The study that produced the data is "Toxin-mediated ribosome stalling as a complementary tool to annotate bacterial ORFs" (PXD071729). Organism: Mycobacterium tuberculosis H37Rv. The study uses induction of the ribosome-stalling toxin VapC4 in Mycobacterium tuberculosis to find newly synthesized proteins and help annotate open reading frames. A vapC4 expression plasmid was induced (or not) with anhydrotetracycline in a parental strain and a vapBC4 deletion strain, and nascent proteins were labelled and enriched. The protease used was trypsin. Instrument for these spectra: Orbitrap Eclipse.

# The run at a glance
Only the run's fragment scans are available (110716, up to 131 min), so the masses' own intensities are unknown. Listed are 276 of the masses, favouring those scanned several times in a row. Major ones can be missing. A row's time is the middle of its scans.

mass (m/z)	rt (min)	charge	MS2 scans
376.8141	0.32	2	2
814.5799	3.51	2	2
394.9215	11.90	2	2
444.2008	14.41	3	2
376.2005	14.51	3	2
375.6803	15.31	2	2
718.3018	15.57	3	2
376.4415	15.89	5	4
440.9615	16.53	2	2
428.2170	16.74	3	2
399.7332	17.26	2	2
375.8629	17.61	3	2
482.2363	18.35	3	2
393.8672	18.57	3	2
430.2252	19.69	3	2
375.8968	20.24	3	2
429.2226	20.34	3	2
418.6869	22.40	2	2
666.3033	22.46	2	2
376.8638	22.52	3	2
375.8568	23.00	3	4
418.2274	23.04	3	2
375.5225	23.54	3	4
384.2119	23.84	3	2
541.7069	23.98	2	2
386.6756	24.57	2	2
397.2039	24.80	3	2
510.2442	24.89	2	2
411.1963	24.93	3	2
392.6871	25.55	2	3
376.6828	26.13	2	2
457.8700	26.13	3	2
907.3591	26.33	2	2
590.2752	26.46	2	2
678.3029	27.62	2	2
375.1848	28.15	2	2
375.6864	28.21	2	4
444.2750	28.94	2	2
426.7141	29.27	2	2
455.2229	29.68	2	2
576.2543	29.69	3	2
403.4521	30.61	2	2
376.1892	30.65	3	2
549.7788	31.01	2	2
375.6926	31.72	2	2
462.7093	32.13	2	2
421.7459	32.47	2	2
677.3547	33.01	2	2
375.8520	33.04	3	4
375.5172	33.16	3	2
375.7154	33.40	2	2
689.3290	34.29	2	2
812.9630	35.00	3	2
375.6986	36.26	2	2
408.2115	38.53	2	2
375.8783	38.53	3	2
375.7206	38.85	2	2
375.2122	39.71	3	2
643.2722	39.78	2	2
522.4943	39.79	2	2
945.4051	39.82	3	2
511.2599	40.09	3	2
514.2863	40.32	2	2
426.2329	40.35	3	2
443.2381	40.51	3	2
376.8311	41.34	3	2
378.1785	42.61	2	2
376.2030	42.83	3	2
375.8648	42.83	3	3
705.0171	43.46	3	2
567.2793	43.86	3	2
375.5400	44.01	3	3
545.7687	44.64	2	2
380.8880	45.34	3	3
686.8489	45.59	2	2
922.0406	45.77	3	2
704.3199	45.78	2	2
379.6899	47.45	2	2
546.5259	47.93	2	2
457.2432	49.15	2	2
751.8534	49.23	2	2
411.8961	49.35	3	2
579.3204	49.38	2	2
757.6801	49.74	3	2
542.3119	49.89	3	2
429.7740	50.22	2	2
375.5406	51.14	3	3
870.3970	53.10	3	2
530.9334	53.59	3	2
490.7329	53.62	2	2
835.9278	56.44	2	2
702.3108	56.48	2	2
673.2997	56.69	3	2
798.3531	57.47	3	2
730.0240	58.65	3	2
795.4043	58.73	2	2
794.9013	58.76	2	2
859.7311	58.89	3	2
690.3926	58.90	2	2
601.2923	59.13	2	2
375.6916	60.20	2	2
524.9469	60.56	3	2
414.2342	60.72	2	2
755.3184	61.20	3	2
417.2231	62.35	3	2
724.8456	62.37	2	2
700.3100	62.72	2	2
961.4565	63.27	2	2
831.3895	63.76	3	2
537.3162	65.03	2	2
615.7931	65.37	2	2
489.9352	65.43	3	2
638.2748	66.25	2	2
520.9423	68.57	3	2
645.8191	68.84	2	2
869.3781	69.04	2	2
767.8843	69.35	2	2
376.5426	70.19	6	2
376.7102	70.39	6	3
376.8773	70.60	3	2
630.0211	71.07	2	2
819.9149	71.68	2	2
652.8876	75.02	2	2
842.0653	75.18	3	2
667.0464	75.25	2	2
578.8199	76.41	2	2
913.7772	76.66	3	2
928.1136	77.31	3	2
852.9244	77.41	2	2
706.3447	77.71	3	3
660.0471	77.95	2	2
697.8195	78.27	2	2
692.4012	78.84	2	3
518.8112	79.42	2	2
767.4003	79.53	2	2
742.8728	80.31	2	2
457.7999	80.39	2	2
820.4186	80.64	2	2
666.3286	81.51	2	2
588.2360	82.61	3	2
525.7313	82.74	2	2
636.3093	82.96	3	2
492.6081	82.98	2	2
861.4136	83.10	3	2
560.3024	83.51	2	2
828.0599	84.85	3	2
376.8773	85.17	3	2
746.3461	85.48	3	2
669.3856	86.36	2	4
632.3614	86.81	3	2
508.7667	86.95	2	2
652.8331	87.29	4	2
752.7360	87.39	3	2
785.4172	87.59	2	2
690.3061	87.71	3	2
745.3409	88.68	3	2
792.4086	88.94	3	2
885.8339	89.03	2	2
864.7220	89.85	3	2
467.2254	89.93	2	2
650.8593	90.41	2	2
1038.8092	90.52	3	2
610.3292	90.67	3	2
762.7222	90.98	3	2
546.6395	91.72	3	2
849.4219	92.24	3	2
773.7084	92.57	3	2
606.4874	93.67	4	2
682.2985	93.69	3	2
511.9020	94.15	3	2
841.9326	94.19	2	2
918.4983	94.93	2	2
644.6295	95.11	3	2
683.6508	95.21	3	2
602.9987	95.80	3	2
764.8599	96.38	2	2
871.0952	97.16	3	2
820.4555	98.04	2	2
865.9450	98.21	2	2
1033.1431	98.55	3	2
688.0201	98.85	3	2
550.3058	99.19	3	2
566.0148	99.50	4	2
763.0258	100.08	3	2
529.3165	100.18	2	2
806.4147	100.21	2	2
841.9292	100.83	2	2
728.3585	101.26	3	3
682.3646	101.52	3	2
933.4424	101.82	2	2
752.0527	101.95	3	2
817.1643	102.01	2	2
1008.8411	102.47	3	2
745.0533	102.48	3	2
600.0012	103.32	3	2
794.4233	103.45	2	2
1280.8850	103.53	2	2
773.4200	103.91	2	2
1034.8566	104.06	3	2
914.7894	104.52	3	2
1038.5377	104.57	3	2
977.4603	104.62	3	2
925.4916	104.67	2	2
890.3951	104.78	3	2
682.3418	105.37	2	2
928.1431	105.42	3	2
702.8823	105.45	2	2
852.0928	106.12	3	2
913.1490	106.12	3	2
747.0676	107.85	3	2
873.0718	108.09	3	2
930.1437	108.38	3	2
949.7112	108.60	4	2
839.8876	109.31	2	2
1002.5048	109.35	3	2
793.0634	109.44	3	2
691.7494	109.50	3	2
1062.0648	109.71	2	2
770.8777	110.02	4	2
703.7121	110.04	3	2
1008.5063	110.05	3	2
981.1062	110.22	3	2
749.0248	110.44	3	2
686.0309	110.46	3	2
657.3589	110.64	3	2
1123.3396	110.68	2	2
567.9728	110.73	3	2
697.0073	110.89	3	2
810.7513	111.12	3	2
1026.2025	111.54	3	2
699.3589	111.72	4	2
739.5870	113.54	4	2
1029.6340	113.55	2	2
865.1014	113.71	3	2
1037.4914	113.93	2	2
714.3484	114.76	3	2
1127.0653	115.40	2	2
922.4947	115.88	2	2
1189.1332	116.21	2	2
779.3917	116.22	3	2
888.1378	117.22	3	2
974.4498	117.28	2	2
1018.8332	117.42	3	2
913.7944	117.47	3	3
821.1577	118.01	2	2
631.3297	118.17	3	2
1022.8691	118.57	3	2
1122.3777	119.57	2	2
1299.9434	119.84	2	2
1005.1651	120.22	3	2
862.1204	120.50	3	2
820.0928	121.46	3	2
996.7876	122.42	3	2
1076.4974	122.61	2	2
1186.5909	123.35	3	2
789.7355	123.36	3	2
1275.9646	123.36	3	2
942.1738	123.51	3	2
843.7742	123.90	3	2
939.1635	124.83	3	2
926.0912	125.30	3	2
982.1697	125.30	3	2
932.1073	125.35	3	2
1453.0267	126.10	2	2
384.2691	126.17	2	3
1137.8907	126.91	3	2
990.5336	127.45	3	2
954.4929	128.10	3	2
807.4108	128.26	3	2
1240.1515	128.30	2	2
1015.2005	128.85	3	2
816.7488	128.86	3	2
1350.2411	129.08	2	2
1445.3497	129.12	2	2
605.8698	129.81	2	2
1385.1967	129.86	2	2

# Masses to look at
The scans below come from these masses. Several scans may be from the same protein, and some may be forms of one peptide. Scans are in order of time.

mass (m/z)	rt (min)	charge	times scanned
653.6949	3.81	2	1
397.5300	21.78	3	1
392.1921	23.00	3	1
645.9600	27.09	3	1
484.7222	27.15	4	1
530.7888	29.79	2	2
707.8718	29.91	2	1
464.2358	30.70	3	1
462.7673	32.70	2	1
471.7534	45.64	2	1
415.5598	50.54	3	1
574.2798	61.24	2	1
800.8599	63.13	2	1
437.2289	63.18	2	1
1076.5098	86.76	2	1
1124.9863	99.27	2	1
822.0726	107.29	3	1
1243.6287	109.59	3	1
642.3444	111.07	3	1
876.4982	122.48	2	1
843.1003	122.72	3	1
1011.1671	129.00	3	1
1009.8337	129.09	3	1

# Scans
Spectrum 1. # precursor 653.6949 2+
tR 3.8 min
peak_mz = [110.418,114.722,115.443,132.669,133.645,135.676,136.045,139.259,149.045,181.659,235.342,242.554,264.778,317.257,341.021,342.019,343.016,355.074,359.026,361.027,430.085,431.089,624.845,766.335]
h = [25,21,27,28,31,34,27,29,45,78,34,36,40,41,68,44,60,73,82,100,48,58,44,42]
Peptide call: no peptide assigned

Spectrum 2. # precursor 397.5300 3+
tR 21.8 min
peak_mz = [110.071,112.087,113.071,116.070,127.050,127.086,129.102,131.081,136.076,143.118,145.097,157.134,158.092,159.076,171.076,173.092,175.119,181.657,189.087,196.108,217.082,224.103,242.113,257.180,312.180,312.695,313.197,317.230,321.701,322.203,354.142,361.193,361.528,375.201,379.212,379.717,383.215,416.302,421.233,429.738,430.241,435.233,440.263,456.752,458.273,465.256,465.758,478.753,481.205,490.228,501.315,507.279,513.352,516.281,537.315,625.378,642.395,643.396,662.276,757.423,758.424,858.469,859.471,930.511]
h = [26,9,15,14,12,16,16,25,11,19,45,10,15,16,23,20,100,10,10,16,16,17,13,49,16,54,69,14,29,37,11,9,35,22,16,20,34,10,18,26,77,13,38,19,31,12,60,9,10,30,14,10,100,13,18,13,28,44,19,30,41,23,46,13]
Peptide call: RLTSAGDDAER (high)
Protein: DUF3000 domain-containing protein (DKC2_2820, A0AAQ2U510)
Annotated peaks: immonium R-NH3 112.087, b2-NH3 2+ 127.086, y1-NH3 158.092, y1 175.119, y3 375.201, b4-H2O 440.263, b4 458.273, y4 490.228, y6 662.276

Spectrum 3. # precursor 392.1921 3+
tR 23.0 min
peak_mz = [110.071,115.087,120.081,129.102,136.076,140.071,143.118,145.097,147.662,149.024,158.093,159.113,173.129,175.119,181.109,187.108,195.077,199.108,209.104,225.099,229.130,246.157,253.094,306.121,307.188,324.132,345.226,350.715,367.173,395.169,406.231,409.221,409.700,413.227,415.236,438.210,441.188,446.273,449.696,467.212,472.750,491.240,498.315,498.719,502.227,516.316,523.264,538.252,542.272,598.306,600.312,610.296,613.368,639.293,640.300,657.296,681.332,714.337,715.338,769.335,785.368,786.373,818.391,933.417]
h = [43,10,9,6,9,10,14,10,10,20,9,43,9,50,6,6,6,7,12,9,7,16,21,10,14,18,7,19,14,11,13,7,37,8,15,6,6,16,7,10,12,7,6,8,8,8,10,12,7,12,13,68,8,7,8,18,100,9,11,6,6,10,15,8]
Peptide call: VAADHASNYAR (high)
Protein: Uncharacterized protein Rv2239c (Rv2239c, P9WLG9)
Annotated peaks: immonium H 110.071, immonium Y 136.076, a2 143.118, y1-NH3 158.093, y1 175.119, internal-HA-CO 181.109, internal-HA 209.104, internal-DH-CO 225.099, y2-NH3 229.130, y2 246.157, internal-DH 253.094, internal-ADH 324.132, internal-AADH 395.169, y3 409.221, y7 2+ 409.700, y8 2+ 467.212, y4 523.264, y10 2+ 538.252, y5 610.296, y6 681.332, y7 818.391, y8 933.417

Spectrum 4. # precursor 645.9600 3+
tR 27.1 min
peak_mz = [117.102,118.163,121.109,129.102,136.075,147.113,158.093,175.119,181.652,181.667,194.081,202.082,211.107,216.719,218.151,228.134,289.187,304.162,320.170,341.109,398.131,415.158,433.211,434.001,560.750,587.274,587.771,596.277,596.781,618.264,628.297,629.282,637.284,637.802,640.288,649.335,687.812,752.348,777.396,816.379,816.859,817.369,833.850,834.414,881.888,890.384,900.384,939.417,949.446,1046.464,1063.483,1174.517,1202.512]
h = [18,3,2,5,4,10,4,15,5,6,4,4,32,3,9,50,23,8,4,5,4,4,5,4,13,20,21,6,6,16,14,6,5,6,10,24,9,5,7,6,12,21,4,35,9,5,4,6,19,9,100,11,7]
Peptide call: RLTSAGDDAERSDEEER (high)
Protein: DUF3000 domain-containing protein (DKC2_2820, A0AAQ2U510)
Annotated peaks: y1-NH3 158.093, y1 175.119, y2 304.162, y3 433.211, y9 2+ 560.750, y10 2+ 618.264, p-NH3 3+ 640.288, b13 2+ 687.812, b14 2+ 752.348, b8 816.379, b15 2+ 816.859, y15 2+ 833.850, y16-NH3 2+ 881.888, y16 2+ 890.384

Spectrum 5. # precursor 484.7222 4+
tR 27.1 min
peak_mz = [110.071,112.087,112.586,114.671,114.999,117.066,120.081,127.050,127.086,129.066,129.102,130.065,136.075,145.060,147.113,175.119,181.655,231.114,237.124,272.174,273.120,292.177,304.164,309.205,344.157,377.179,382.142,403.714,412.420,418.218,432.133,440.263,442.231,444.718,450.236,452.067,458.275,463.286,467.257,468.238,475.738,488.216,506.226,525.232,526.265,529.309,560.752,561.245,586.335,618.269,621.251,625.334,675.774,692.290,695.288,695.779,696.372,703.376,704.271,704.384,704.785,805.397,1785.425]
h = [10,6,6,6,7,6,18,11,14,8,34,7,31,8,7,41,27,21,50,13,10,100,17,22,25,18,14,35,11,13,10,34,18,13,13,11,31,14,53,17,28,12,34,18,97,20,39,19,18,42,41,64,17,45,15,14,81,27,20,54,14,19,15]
The same neutral mass as scan 4, in a different charge state and at about the same time. Recurring here: scan 4's y1, y2, y9 2+ and y10 2+.
Peptide call: RLTSAGDDAERSDEEER (high)
Protein: DUF3000 domain-containing protein (DKC2_2820, A0AAQ2U510)
Annotated peaks: immonium R-NH3 112.087, b2-NH3 2+ 127.086, y1 175.119, y4-NH3 2+ 273.120, y2 304.164, b4-H2O 440.263, b4 458.275, internal-ERSD 488.216, y8 2+ 525.232, b5 529.309, y9 2+ 560.752, b6 586.335, y10 2+ 618.269, y11 2+ 675.774, y12-H2O 2+ 695.288, y12-NH3 2+ 695.779, y12 2+ 704.271

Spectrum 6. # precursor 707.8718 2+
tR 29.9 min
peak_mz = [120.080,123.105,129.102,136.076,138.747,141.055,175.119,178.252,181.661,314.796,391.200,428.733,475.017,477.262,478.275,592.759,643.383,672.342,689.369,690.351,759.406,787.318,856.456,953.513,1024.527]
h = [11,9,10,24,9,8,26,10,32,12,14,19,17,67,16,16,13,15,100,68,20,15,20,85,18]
Peptide call: YVGAAPPPGHGVHR (fairly high)
Protein: UPF0098 protein Rv2140c (Rv2140c, P9WFN1)
Annotated peaks: immonium Y 136.076, y1 175.119, b4 391.200, y8 2+ 428.733, y9 2+ 477.262, y7 759.406, y8 856.456, y9 953.513

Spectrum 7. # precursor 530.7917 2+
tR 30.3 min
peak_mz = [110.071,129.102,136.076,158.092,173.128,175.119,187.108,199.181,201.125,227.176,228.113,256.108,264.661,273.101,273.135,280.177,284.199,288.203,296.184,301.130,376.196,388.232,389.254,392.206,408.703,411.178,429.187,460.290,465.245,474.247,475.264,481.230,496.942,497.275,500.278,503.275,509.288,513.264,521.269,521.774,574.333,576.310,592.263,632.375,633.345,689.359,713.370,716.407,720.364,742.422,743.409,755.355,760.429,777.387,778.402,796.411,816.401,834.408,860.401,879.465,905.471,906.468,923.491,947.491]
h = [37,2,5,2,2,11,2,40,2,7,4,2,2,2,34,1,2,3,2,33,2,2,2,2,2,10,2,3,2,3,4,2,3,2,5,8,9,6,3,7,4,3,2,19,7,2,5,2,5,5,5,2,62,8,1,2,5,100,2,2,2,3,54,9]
Peptide call: IIGGSGTSAAAR (high)
Protein: Isoniazid-induced protein IniC (iniC, P9WJ95)
Annotated peaks: y1-NH3 158.092, y1 175.119, a2 199.181, b2 227.176, b3 284.199, y4 388.232, y10-H2O 2+ 408.703, y11-H2O 2+ 465.245, y11 2+ 474.247, y5 475.264, y6 576.310, y8 720.364, y9 777.387, y10-H2O 816.401, y10 834.408, y11 947.491
Another precursor seems to contribute: HYQTAATLR, 2+, precursor 530.78. Ions: y2 288.203, b2 301.130, y3 389.254, b3 429.187, y4 460.290, y6 632.375, y7 760.429, y8 923.491

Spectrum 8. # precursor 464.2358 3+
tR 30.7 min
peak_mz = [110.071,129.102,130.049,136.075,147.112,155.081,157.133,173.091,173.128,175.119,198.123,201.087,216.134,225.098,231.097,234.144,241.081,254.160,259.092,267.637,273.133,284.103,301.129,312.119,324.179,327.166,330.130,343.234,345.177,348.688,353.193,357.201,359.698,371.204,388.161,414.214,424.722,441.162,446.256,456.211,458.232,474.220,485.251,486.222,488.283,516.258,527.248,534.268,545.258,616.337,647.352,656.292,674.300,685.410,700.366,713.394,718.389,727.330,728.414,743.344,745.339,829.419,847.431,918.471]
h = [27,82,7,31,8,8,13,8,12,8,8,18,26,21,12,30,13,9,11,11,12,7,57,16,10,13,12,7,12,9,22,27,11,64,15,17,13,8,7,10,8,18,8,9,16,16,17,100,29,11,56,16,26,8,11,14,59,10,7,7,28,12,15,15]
Peptide call: RPNQC(cam)YAGTPVK (fairly high)
Protein: Alpha/beta hydrolase (Rv0272c, P95229)
Annotated peaks: y1-H2O 129.102, immonium Y 136.075, y1 147.112, b2 254.160, y3 343.234, p-H2O 3+ 458.232, b5 656.292

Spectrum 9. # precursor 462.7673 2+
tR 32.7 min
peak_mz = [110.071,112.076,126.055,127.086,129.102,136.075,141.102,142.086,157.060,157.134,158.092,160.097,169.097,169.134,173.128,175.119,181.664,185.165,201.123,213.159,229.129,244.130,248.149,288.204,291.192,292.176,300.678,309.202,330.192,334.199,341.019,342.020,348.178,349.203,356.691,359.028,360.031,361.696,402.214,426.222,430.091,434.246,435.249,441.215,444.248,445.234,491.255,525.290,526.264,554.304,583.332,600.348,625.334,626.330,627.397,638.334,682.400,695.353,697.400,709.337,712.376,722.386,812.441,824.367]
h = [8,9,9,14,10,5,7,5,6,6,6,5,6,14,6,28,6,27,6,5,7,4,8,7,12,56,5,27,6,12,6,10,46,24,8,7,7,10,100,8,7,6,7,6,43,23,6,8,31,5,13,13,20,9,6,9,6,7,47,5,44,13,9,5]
Peptide call: LVSALHER (high)
Protein: Ferrochelatase Che1 (che1, P71751)
Annotated peaks: immonium H 110.071, y1-NH3 158.092, y1 175.119, a2 185.165, b2 213.159, y6-NH3 2+ 348.178, y6 2+ 356.691, y3 441.215, y4 554.304, y5 625.334, y6-NH3 695.353, y6 712.376

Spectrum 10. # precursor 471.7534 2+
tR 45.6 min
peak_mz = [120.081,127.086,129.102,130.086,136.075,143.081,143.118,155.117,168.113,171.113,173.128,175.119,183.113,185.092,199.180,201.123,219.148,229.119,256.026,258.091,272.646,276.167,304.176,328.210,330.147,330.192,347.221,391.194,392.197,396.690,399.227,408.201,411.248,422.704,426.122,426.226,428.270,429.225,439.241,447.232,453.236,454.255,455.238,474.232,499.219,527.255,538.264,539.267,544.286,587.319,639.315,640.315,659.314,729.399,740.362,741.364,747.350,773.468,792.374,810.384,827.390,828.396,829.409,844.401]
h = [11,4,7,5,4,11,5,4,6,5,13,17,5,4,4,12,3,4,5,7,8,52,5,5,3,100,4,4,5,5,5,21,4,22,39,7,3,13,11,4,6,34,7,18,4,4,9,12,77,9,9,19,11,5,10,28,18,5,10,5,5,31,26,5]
Peptide call: LGLDPANSR (high)
Protein: Isoniazid-induced protein IniC (iniC, P9WJ95)
Annotated peaks: a2 143.118, b2 171.113, y1 175.119, y5 2+ 272.646, b4 399.227, y4-H2O 429.225, y4 447.232, y5-NH3 527.255, y5 544.286, y6 659.314, y8 829.409
Another precursor seems to contribute: LSTTFDTR, 2+, precursor 470.74. Ions: b2 201.123, y2 276.167, y3 391.194, y4 538.264, y5 639.315, y6 740.362, y7 827.390

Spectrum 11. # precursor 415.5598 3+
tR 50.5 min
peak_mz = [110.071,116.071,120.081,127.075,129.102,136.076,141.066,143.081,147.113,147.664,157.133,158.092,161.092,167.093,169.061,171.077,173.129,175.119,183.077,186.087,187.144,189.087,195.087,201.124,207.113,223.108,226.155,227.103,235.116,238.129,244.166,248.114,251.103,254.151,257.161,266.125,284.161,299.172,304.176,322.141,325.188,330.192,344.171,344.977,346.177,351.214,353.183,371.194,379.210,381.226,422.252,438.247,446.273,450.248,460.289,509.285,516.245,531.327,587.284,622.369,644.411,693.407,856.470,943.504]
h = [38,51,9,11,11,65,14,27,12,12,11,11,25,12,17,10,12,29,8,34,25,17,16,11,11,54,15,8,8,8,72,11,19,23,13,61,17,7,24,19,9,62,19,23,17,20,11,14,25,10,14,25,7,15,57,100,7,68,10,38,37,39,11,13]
Peptide call: STLSYAIAGHPK (high)
Protein: Probable conserved ATP-binding protein ABC transporter (Rv1463, O53154)
Annotated peaks: immonium H 110.071, y1-H2O 129.102, immonium Y 136.076, y1 147.113, a2 161.092, b2-H2O 171.077, b2 189.087, y2-H2O 226.155, y2 244.166, internal-AGH 266.125, b3-H2O 284.161, internal-SYA 322.141, b4-H2O 371.194, internal-IAGH 379.210, y3 381.226, y4 438.247, y5 509.285, y6 622.369, y7 693.407, y8 856.470, y9 943.504

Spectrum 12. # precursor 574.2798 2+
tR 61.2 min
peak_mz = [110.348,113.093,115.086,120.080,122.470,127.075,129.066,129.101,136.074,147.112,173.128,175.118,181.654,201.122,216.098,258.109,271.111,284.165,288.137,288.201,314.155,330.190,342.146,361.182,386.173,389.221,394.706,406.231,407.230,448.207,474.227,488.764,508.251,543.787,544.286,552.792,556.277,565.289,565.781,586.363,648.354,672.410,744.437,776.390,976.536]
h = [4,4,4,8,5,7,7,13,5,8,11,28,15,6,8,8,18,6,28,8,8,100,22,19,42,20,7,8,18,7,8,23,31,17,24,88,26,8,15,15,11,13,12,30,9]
Peptide call: unidentified

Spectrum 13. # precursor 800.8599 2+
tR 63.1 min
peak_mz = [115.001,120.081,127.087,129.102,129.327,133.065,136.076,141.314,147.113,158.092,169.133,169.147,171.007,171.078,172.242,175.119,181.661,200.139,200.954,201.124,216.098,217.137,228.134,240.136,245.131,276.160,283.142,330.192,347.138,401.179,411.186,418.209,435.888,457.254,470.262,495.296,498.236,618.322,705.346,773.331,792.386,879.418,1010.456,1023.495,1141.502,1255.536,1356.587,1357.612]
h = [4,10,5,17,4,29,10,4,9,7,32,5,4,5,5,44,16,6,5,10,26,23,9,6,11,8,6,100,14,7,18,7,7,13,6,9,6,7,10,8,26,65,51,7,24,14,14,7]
Peptide call: LMTNMMSSSTVQDR (high)
Protein: L-gulono-1,4-lactone dehydrogenase (Rv1771, P9WIT3)
Annotated peaks: y1-NH3 158.092, y1 175.119, internal-VQ-CO 200.139, internal-TV 201.124, internal-TN 216.098, a2 217.137, internal-VQ 228.134, b2 245.131, internal-MTN 347.138, y3-NH3 401.179, y3 418.209, y5 618.322, y6 705.346, y7 792.386, y8 879.418, y9 1010.456, y10 1141.502, y11 1255.536, y12 1356.587

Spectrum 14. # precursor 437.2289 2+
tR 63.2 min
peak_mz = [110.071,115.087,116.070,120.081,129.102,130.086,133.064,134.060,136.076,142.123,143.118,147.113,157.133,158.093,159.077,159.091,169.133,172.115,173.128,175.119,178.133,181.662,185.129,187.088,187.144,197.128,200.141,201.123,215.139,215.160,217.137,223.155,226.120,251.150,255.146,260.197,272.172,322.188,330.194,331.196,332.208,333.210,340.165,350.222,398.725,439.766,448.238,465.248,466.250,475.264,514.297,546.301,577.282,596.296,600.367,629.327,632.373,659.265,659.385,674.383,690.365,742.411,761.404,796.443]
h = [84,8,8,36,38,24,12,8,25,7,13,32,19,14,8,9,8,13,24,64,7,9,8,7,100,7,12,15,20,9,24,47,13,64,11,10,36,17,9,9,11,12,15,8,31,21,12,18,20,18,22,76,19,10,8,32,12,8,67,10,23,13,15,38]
Peptide call: MLDLEPR (fairly high)
Protein: Probable conserved membrane protein (Rv3587c, O53572)
Annotated peaks: y1-NH3 158.093, y1 175.119, a2 217.137, y2-NH3 255.146, y2 272.172, y4 514.297, y5 629.327, y6 742.411

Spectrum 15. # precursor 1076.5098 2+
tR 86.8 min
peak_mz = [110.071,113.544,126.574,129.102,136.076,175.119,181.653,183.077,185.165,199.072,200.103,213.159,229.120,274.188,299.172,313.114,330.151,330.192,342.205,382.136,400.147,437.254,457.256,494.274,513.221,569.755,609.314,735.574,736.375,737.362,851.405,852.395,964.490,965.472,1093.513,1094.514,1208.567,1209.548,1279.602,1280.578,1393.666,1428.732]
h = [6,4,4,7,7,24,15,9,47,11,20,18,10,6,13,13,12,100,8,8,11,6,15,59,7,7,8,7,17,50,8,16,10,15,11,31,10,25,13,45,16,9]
Peptide call: IVESGGSELADELDQN(deam)GYVR (high)
Protein: Probable conserved ATP-binding protein ABC transporter (Rv1463, O53154)
Annotated peaks: immonium Y 136.076, y1 175.119, a2 185.165, b2 213.159, internal-VE 229.120, y2 274.188, b3 342.205, y3 437.254, y4 494.274, y6 737.362, y7 852.395, y8 965.472, y9 1094.514, y10 1209.548, y11 1280.578, y12 1393.666

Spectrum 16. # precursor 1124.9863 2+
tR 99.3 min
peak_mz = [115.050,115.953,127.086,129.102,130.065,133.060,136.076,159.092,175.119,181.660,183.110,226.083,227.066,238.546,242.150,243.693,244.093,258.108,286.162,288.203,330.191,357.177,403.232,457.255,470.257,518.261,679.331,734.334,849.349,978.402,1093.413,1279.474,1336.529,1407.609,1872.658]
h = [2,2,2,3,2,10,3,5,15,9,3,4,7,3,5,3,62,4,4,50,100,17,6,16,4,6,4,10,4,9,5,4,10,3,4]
Peptide call: DQLIQEWGWDEDTDDDIR (high)
Protein: Uncharacterized protein Rv2239c (Rv2239c, P9WLG9)
Annotated peaks: immonium W 159.092, y1 175.119, b2-H2O 226.083, b2-NH3 227.066, internal-QL 242.150, b2 244.093, internal-QE 258.108, y2 288.203, b3 357.177, y3 403.232, b4 470.257, y4 518.261, y6 734.334, y7 849.349, y8 978.402, y9 1093.413, y11 1336.529

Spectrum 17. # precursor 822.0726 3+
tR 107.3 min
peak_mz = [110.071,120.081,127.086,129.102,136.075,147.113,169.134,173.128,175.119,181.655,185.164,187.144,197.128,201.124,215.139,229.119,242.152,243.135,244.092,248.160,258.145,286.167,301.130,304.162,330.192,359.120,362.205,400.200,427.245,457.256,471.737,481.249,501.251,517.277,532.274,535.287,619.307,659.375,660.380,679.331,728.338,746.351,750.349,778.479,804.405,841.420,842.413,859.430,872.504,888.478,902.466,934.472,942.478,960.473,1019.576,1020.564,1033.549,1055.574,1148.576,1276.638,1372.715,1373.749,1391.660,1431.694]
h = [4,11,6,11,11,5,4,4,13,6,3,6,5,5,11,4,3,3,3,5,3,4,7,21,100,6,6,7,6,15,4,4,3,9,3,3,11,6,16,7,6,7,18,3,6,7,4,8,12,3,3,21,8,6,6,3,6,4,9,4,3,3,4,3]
Peptide call: YHVTSGTITLDGADVLAMSIDER (high)
Protein: Probable conserved ATP-binding protein ABC transporter (Rv1463, O53154)
Annotated peaks: immonium H 110.071, immonium Y 136.075, y1 175.119, internal-DGA 244.092, b2 301.130, y2 304.162, internal-DGAD 359.120, b3 400.200, b9-H2O 2+ 471.737, b4 501.251, y9 2+ 517.277, y4 532.274, y5 619.307, b7-H2O 728.338, b7 746.351, y6 750.349, b8-H2O 841.420, b8 859.430, y8 934.472, b9-H2O 942.478, b9 960.473, y9 1033.549, b10-H2O 1055.574, y10 1148.576, y12 1276.638, y13 1391.660, b14 1431.694

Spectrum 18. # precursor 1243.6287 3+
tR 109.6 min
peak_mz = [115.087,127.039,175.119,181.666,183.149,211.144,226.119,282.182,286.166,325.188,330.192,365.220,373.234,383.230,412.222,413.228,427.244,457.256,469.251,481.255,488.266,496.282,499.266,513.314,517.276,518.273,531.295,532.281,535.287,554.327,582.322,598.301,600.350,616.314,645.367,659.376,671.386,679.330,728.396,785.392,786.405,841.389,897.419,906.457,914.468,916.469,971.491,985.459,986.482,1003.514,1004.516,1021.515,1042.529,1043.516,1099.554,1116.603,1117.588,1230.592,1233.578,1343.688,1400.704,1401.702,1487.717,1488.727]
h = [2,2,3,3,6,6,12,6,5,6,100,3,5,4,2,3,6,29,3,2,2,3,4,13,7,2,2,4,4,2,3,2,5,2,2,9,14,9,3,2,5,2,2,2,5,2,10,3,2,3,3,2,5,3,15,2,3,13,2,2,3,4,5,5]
Peptide call: LPSFSLTSTSITDGQPLATPQVSGIMGAGGADASPQLR (fairly high)
Protein: UPF0098 protein Rv2140c (Rv2140c, P9WFN1)
Annotated peaks: y1 175.119, a2 183.149, b2 211.144, internal-PLA 282.182, internal-PQV 325.188, internal-PLAT 383.230, internal-PQVS 412.222, y4-NH3 496.282, y4 513.314, b5 532.281, internal-PQVSGI 582.322, y5 600.350, b6 645.367, y6 671.386, b7-H2O 728.396, y17-NH3 2+ 785.392, y7 786.405, y19 2+ 906.457, y9 914.468, b9-H2O 916.469, y10 971.491, b10-H2O 1003.514, b10-H2O iso1 1004.516, b10 1021.515, y11 1042.529, y12 1099.554, b11-H2O 1116.603, y13 1230.592, y14 1343.688, y15 1400.704, y15 iso1 1401.702, y16 1487.717, y16 iso1 1488.727

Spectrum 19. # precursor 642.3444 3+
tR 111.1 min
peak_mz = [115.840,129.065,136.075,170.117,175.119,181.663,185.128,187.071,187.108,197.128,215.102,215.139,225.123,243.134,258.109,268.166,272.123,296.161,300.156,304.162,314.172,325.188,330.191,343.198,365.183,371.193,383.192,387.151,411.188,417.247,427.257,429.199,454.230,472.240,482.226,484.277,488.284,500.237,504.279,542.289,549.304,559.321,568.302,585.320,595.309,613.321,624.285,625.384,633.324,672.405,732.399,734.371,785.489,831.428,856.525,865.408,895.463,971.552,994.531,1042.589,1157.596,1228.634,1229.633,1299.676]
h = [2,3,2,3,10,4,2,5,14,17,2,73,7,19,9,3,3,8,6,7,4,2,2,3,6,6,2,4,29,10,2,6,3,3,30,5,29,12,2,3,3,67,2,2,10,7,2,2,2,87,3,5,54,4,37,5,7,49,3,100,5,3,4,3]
Peptide call: DVGAAVLAAYVYSLDNKR (fairly high)
Protein: Probable conserved membrane protein (Rv3587c, O53572)
Annotated peaks: immonium Y 136.075, y1 175.119, a2 187.108, b2 215.102, b3 272.123, y6 732.399, y7 895.463, y8 994.531, y9 1157.596, y10 1228.634, y10 iso1 1229.633, y11 1299.676
Another precursor seems to contribute: EIADALLAALER, 2+, precursor 642.86. Ions: b2 243.134, y2 304.162, b3 314.172, y3 417.247, b4 429.199, y4 488.284, b5 500.237, y5 559.321, b6 613.321, y6 672.405, y7 785.489, y8 856.525, y9 971.552, y10 1042.589

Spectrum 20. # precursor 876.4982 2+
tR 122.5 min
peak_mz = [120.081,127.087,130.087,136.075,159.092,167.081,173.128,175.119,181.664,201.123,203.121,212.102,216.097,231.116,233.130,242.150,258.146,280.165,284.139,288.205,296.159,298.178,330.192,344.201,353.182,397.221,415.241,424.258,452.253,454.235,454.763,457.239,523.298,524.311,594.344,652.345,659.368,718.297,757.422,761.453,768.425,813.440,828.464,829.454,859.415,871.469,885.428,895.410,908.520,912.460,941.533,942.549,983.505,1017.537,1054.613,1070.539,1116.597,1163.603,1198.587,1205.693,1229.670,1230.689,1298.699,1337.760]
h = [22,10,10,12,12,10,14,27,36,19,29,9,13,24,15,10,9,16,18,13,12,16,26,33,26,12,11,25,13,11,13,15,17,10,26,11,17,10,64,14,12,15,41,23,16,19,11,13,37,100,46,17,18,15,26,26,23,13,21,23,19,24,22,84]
Peptide call: MVIAPWLLAPGILSDR (high)
Protein: Ferrochelatase Che1 (che1, P71751)
Annotated peaks: immonium W 159.092, y1 175.119, a2 203.121, b2 231.116, b3 344.201, b4-H2O 397.221, b4 415.241, y7 757.422, y14 2+ 761.453, y8 828.464, y9 941.533, y10 1054.613, y12 1337.760

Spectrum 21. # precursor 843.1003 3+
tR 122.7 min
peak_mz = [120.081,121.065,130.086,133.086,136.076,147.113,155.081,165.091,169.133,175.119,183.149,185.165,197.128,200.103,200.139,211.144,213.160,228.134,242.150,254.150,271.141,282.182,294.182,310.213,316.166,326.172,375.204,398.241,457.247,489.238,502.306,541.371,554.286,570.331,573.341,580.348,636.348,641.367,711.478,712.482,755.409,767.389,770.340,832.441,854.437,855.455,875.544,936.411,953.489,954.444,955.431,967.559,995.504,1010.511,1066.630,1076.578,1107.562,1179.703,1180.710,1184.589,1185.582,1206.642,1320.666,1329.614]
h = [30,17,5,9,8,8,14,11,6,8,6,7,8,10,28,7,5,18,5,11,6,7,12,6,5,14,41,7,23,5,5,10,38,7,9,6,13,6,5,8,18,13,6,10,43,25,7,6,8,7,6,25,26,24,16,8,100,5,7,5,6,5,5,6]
Peptide call: AGLFLAMQYPVEVPGVSMSNFLR with an M+1 precursor (high)
Protein: Probable conserved ATP-binding protein ABC transporter (Rv1463, O53154)
Annotated peaks: immonium F 120.081, immonium Y 136.076, y1 175.119, b3 242.150, internal-VPG 254.150, internal-PVE 326.172, internal-NFL 375.204, internal-YPVE 489.238, b5 502.306, y10 2+ 554.286, b6 573.341, y5 636.348, y6 767.389, b8 832.441, y8 953.489, b9 995.504, y9 1010.511, y10 1107.562, y11 1206.642, b12 1320.666

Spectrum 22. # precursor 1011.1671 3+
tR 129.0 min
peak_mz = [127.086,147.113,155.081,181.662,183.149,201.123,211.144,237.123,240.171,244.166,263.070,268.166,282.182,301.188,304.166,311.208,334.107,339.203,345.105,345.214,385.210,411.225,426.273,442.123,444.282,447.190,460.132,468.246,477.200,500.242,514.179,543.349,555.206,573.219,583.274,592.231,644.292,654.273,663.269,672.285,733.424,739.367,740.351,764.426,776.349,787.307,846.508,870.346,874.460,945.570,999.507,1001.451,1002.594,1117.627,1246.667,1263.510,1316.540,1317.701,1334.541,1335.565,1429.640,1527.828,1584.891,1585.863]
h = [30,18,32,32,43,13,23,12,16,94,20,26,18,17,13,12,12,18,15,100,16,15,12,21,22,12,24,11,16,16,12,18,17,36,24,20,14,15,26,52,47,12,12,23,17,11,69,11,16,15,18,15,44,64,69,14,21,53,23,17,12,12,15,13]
Peptide call: DGDGDLVDTLM(ox)DAIGPLAEDGVIW(kyn)VVTPK (fairly high)
Protein: Uncharacterized protein Rv2239c (Rv2239c, P9WLG9)
Annotated peaks: internal-GP-CO 127.086, y1 147.113, internal-GP 155.081, internal-PL-CO 183.149, internal-VT 201.123, internal-PL 211.144, y2 244.166, internal-M(ox)D 263.070, internal-IGP 268.166, internal-PLA 282.182, internal-IW(kyn) 304.166, internal-M(ox)DA 334.107, internal-AIGP 339.203, b4 345.105, y3 345.214, internal-GDLV 385.210, internal-PLAE 411.225, y4-H2O 426.273, b5-H2O 442.123, y4 444.282, internal-LM(ox)DA 447.190, b5 460.132, internal-DTLM(ox) 477.200, y5 543.349, b6-H2O 555.206, b6 573.219, internal-PLAEDG 583.274, a7 644.292, b7-H2O 654.273, b7 672.285, y6 733.424, y14 2+ 764.426, b8 787.307, y7 846.508, b9-H2O 870.346, y8 945.570, b10 1001.451, y9 1002.594, y10 1117.627, y11 1246.667, b12 1263.510, b13-H2O 1316.540, y12 1317.701, b13 1334.541, y14 1527.828

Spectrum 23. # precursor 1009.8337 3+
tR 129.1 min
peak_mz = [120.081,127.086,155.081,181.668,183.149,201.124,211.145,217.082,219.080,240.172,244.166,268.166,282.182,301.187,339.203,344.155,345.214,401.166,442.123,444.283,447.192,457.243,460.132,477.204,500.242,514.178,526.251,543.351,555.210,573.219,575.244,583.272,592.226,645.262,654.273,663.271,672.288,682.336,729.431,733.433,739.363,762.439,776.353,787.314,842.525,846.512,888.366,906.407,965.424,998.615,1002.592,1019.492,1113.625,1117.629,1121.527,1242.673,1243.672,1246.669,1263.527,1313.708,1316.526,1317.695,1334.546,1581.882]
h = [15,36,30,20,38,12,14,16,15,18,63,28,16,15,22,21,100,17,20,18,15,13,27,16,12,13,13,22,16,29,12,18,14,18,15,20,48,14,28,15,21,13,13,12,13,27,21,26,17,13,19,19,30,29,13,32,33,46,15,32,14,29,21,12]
Relative to scan 22, this peptide measures about 4.00 Da lighter. The peaks in common include that scan's b7, b8, b12, b13, y2, y3, y4 and y5. Moved by the same mass: scan 22's y6 to 729.431, y7 to 842.525, y9 to 998.615, y10 to 1113.625, y11 to 1242.673.
Peptide call: DGDGDLVDTLM(ox)DAIGPLAEDGVIWVVTPK (high)
Protein: Uncharacterized protein Rv2239c (Rv2239c, P9WLG9)
Annotated peaks: internal-GP-CO 127.086, internal-GP 155.081, internal-PL-CO 183.149, internal-VT 201.124, internal-PL 211.145, internal-DT 217.082, y2 244.166, internal-IGP 268.166, internal-PLA 282.182, internal-AIGP 339.203, y3 345.214, internal-DGDL 401.166, b5-H2O 442.123, y4 444.283, internal-LM(ox)DA 447.192, b5 460.132, internal-DTLM(ox) 477.204, internal-PLAED 526.251, y5 543.351, b6-H2O 555.210, b6 573.219, internal-PLAEDG 583.272, b7-H2O 654.273, b7 672.288, y6 729.431, y14 2+ 762.439, b8 787.314, y7 842.525, b9 888.366, y9 998.615, y10 1113.625, y11 1242.673, y11 iso1 1243.672, b12 1263.527, y12 1313.708, b13-H2O 1316.526, b13 1334.546

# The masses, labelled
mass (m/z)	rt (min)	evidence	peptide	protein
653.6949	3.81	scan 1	not assigned	-
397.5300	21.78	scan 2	RLTSAGDDAER	DUF3000 domain-containing protein (A0AAQ2U510)
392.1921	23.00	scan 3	VAADHASNYAR	Rv2239c
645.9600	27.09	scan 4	RLTSAGDDAERSDEEER	DUF3000 domain-containing protein (A0AAQ2U510)
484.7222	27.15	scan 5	RLTSAGDDAERSDEEER	DUF3000 domain-containing protein (A0AAQ2U510)
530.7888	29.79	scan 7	IIGGSGTSAAAR	iniC
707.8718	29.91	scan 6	YVGAAPPPGHGVHR	Rv2140c
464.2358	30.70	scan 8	RPNQC(cam)YAGTPVK	Alpha/beta hydrolase (P95229)
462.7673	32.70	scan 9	LVSALHER	che1
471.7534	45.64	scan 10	LGLDPANSR	iniC
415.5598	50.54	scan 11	STLSYAIAGHPK	Probable conserved ATP-binding protein ABC transporter (O53154)
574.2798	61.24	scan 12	not assigned	-
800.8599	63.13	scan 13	LMTNMMSSSTVQDR	Rv1771
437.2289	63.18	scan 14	MLDLEPR	Probable conserved membrane protein (O53572)
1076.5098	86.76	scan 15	IVESGGSELADELDQN(deam)GYVR	Probable conserved ATP-binding protein ABC transporter (O53154)
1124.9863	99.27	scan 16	DQLIQEWGWDEDTDDDIR	Rv2239c
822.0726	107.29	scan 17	YHVTSGTITLDGADVLAMSIDER	Probable conserved ATP-binding protein ABC transporter (O53154)
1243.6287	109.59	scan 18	LPSFSLTSTSITDGQPLATPQVSGIMGAGGADASPQLR	Rv2140c
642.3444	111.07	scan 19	DVGAAVLAAYVYSLDNKR	Probable conserved membrane protein (O53572)
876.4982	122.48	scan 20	MVIAPWLLAPGILSDR	che1
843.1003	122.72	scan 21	AGLFLAMQYPVEVPGVSMSNFLR with an M+1 precursor	Probable conserved ATP-binding protein ABC transporter (O53154)
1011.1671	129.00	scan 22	DGDGDLVDTLM(ox)DAIGPLAEDGVIW(kyn)VVTPK	Rv2239c
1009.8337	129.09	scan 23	DGDGDLVDTLM(ox)DAIGPLAEDGVIWVVTPK	Rv2239c

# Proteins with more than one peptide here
- Scans 2, 4 and 5: 2 peptides of DUF3000 domain-containing protein (DKC2_2820, A0AAQ2U510). These scans cover residues 17-33 of its 278 residues.
- Scans 3, 16, 22 and 23: 3 peptides of Uncharacterized protein Rv2239c (Rv2239c, P9WLG9). These scans cover residues 20-30, 37-54 and 83-111 of its 158 residues.
- Scans 6 and 18: 2 peptides of UPF0098 protein Rv2140c (Rv2140c, P9WFN1). These scans cover residues 14-51 and 118-131 of its 176 residues.
- Scans 7 and 10: 2 peptides of Isoniazid-induced protein IniC (iniC, P9WJ95). These scans cover residues 425-445 of its 493 residues.
- Scans 9 and 20: 2 peptides of Ferrochelatase Che1 (che1, P71751). These scans cover residues 145-152 and 226-241 of its 281 residues.
- Scans 11, 15, 17 and 21: 4 peptides of Probable conserved ATP-binding protein ABC transporter (Rv1463, O53154). These scans cover residues 50-84, 87-109 and 230-249 of its 266 residues.
- Scans 14 and 19: 2 peptides of Probable conserved membrane protein (Rv3587c, O53572). These scans cover residues 1-7 and 150-167 of its 264 residues.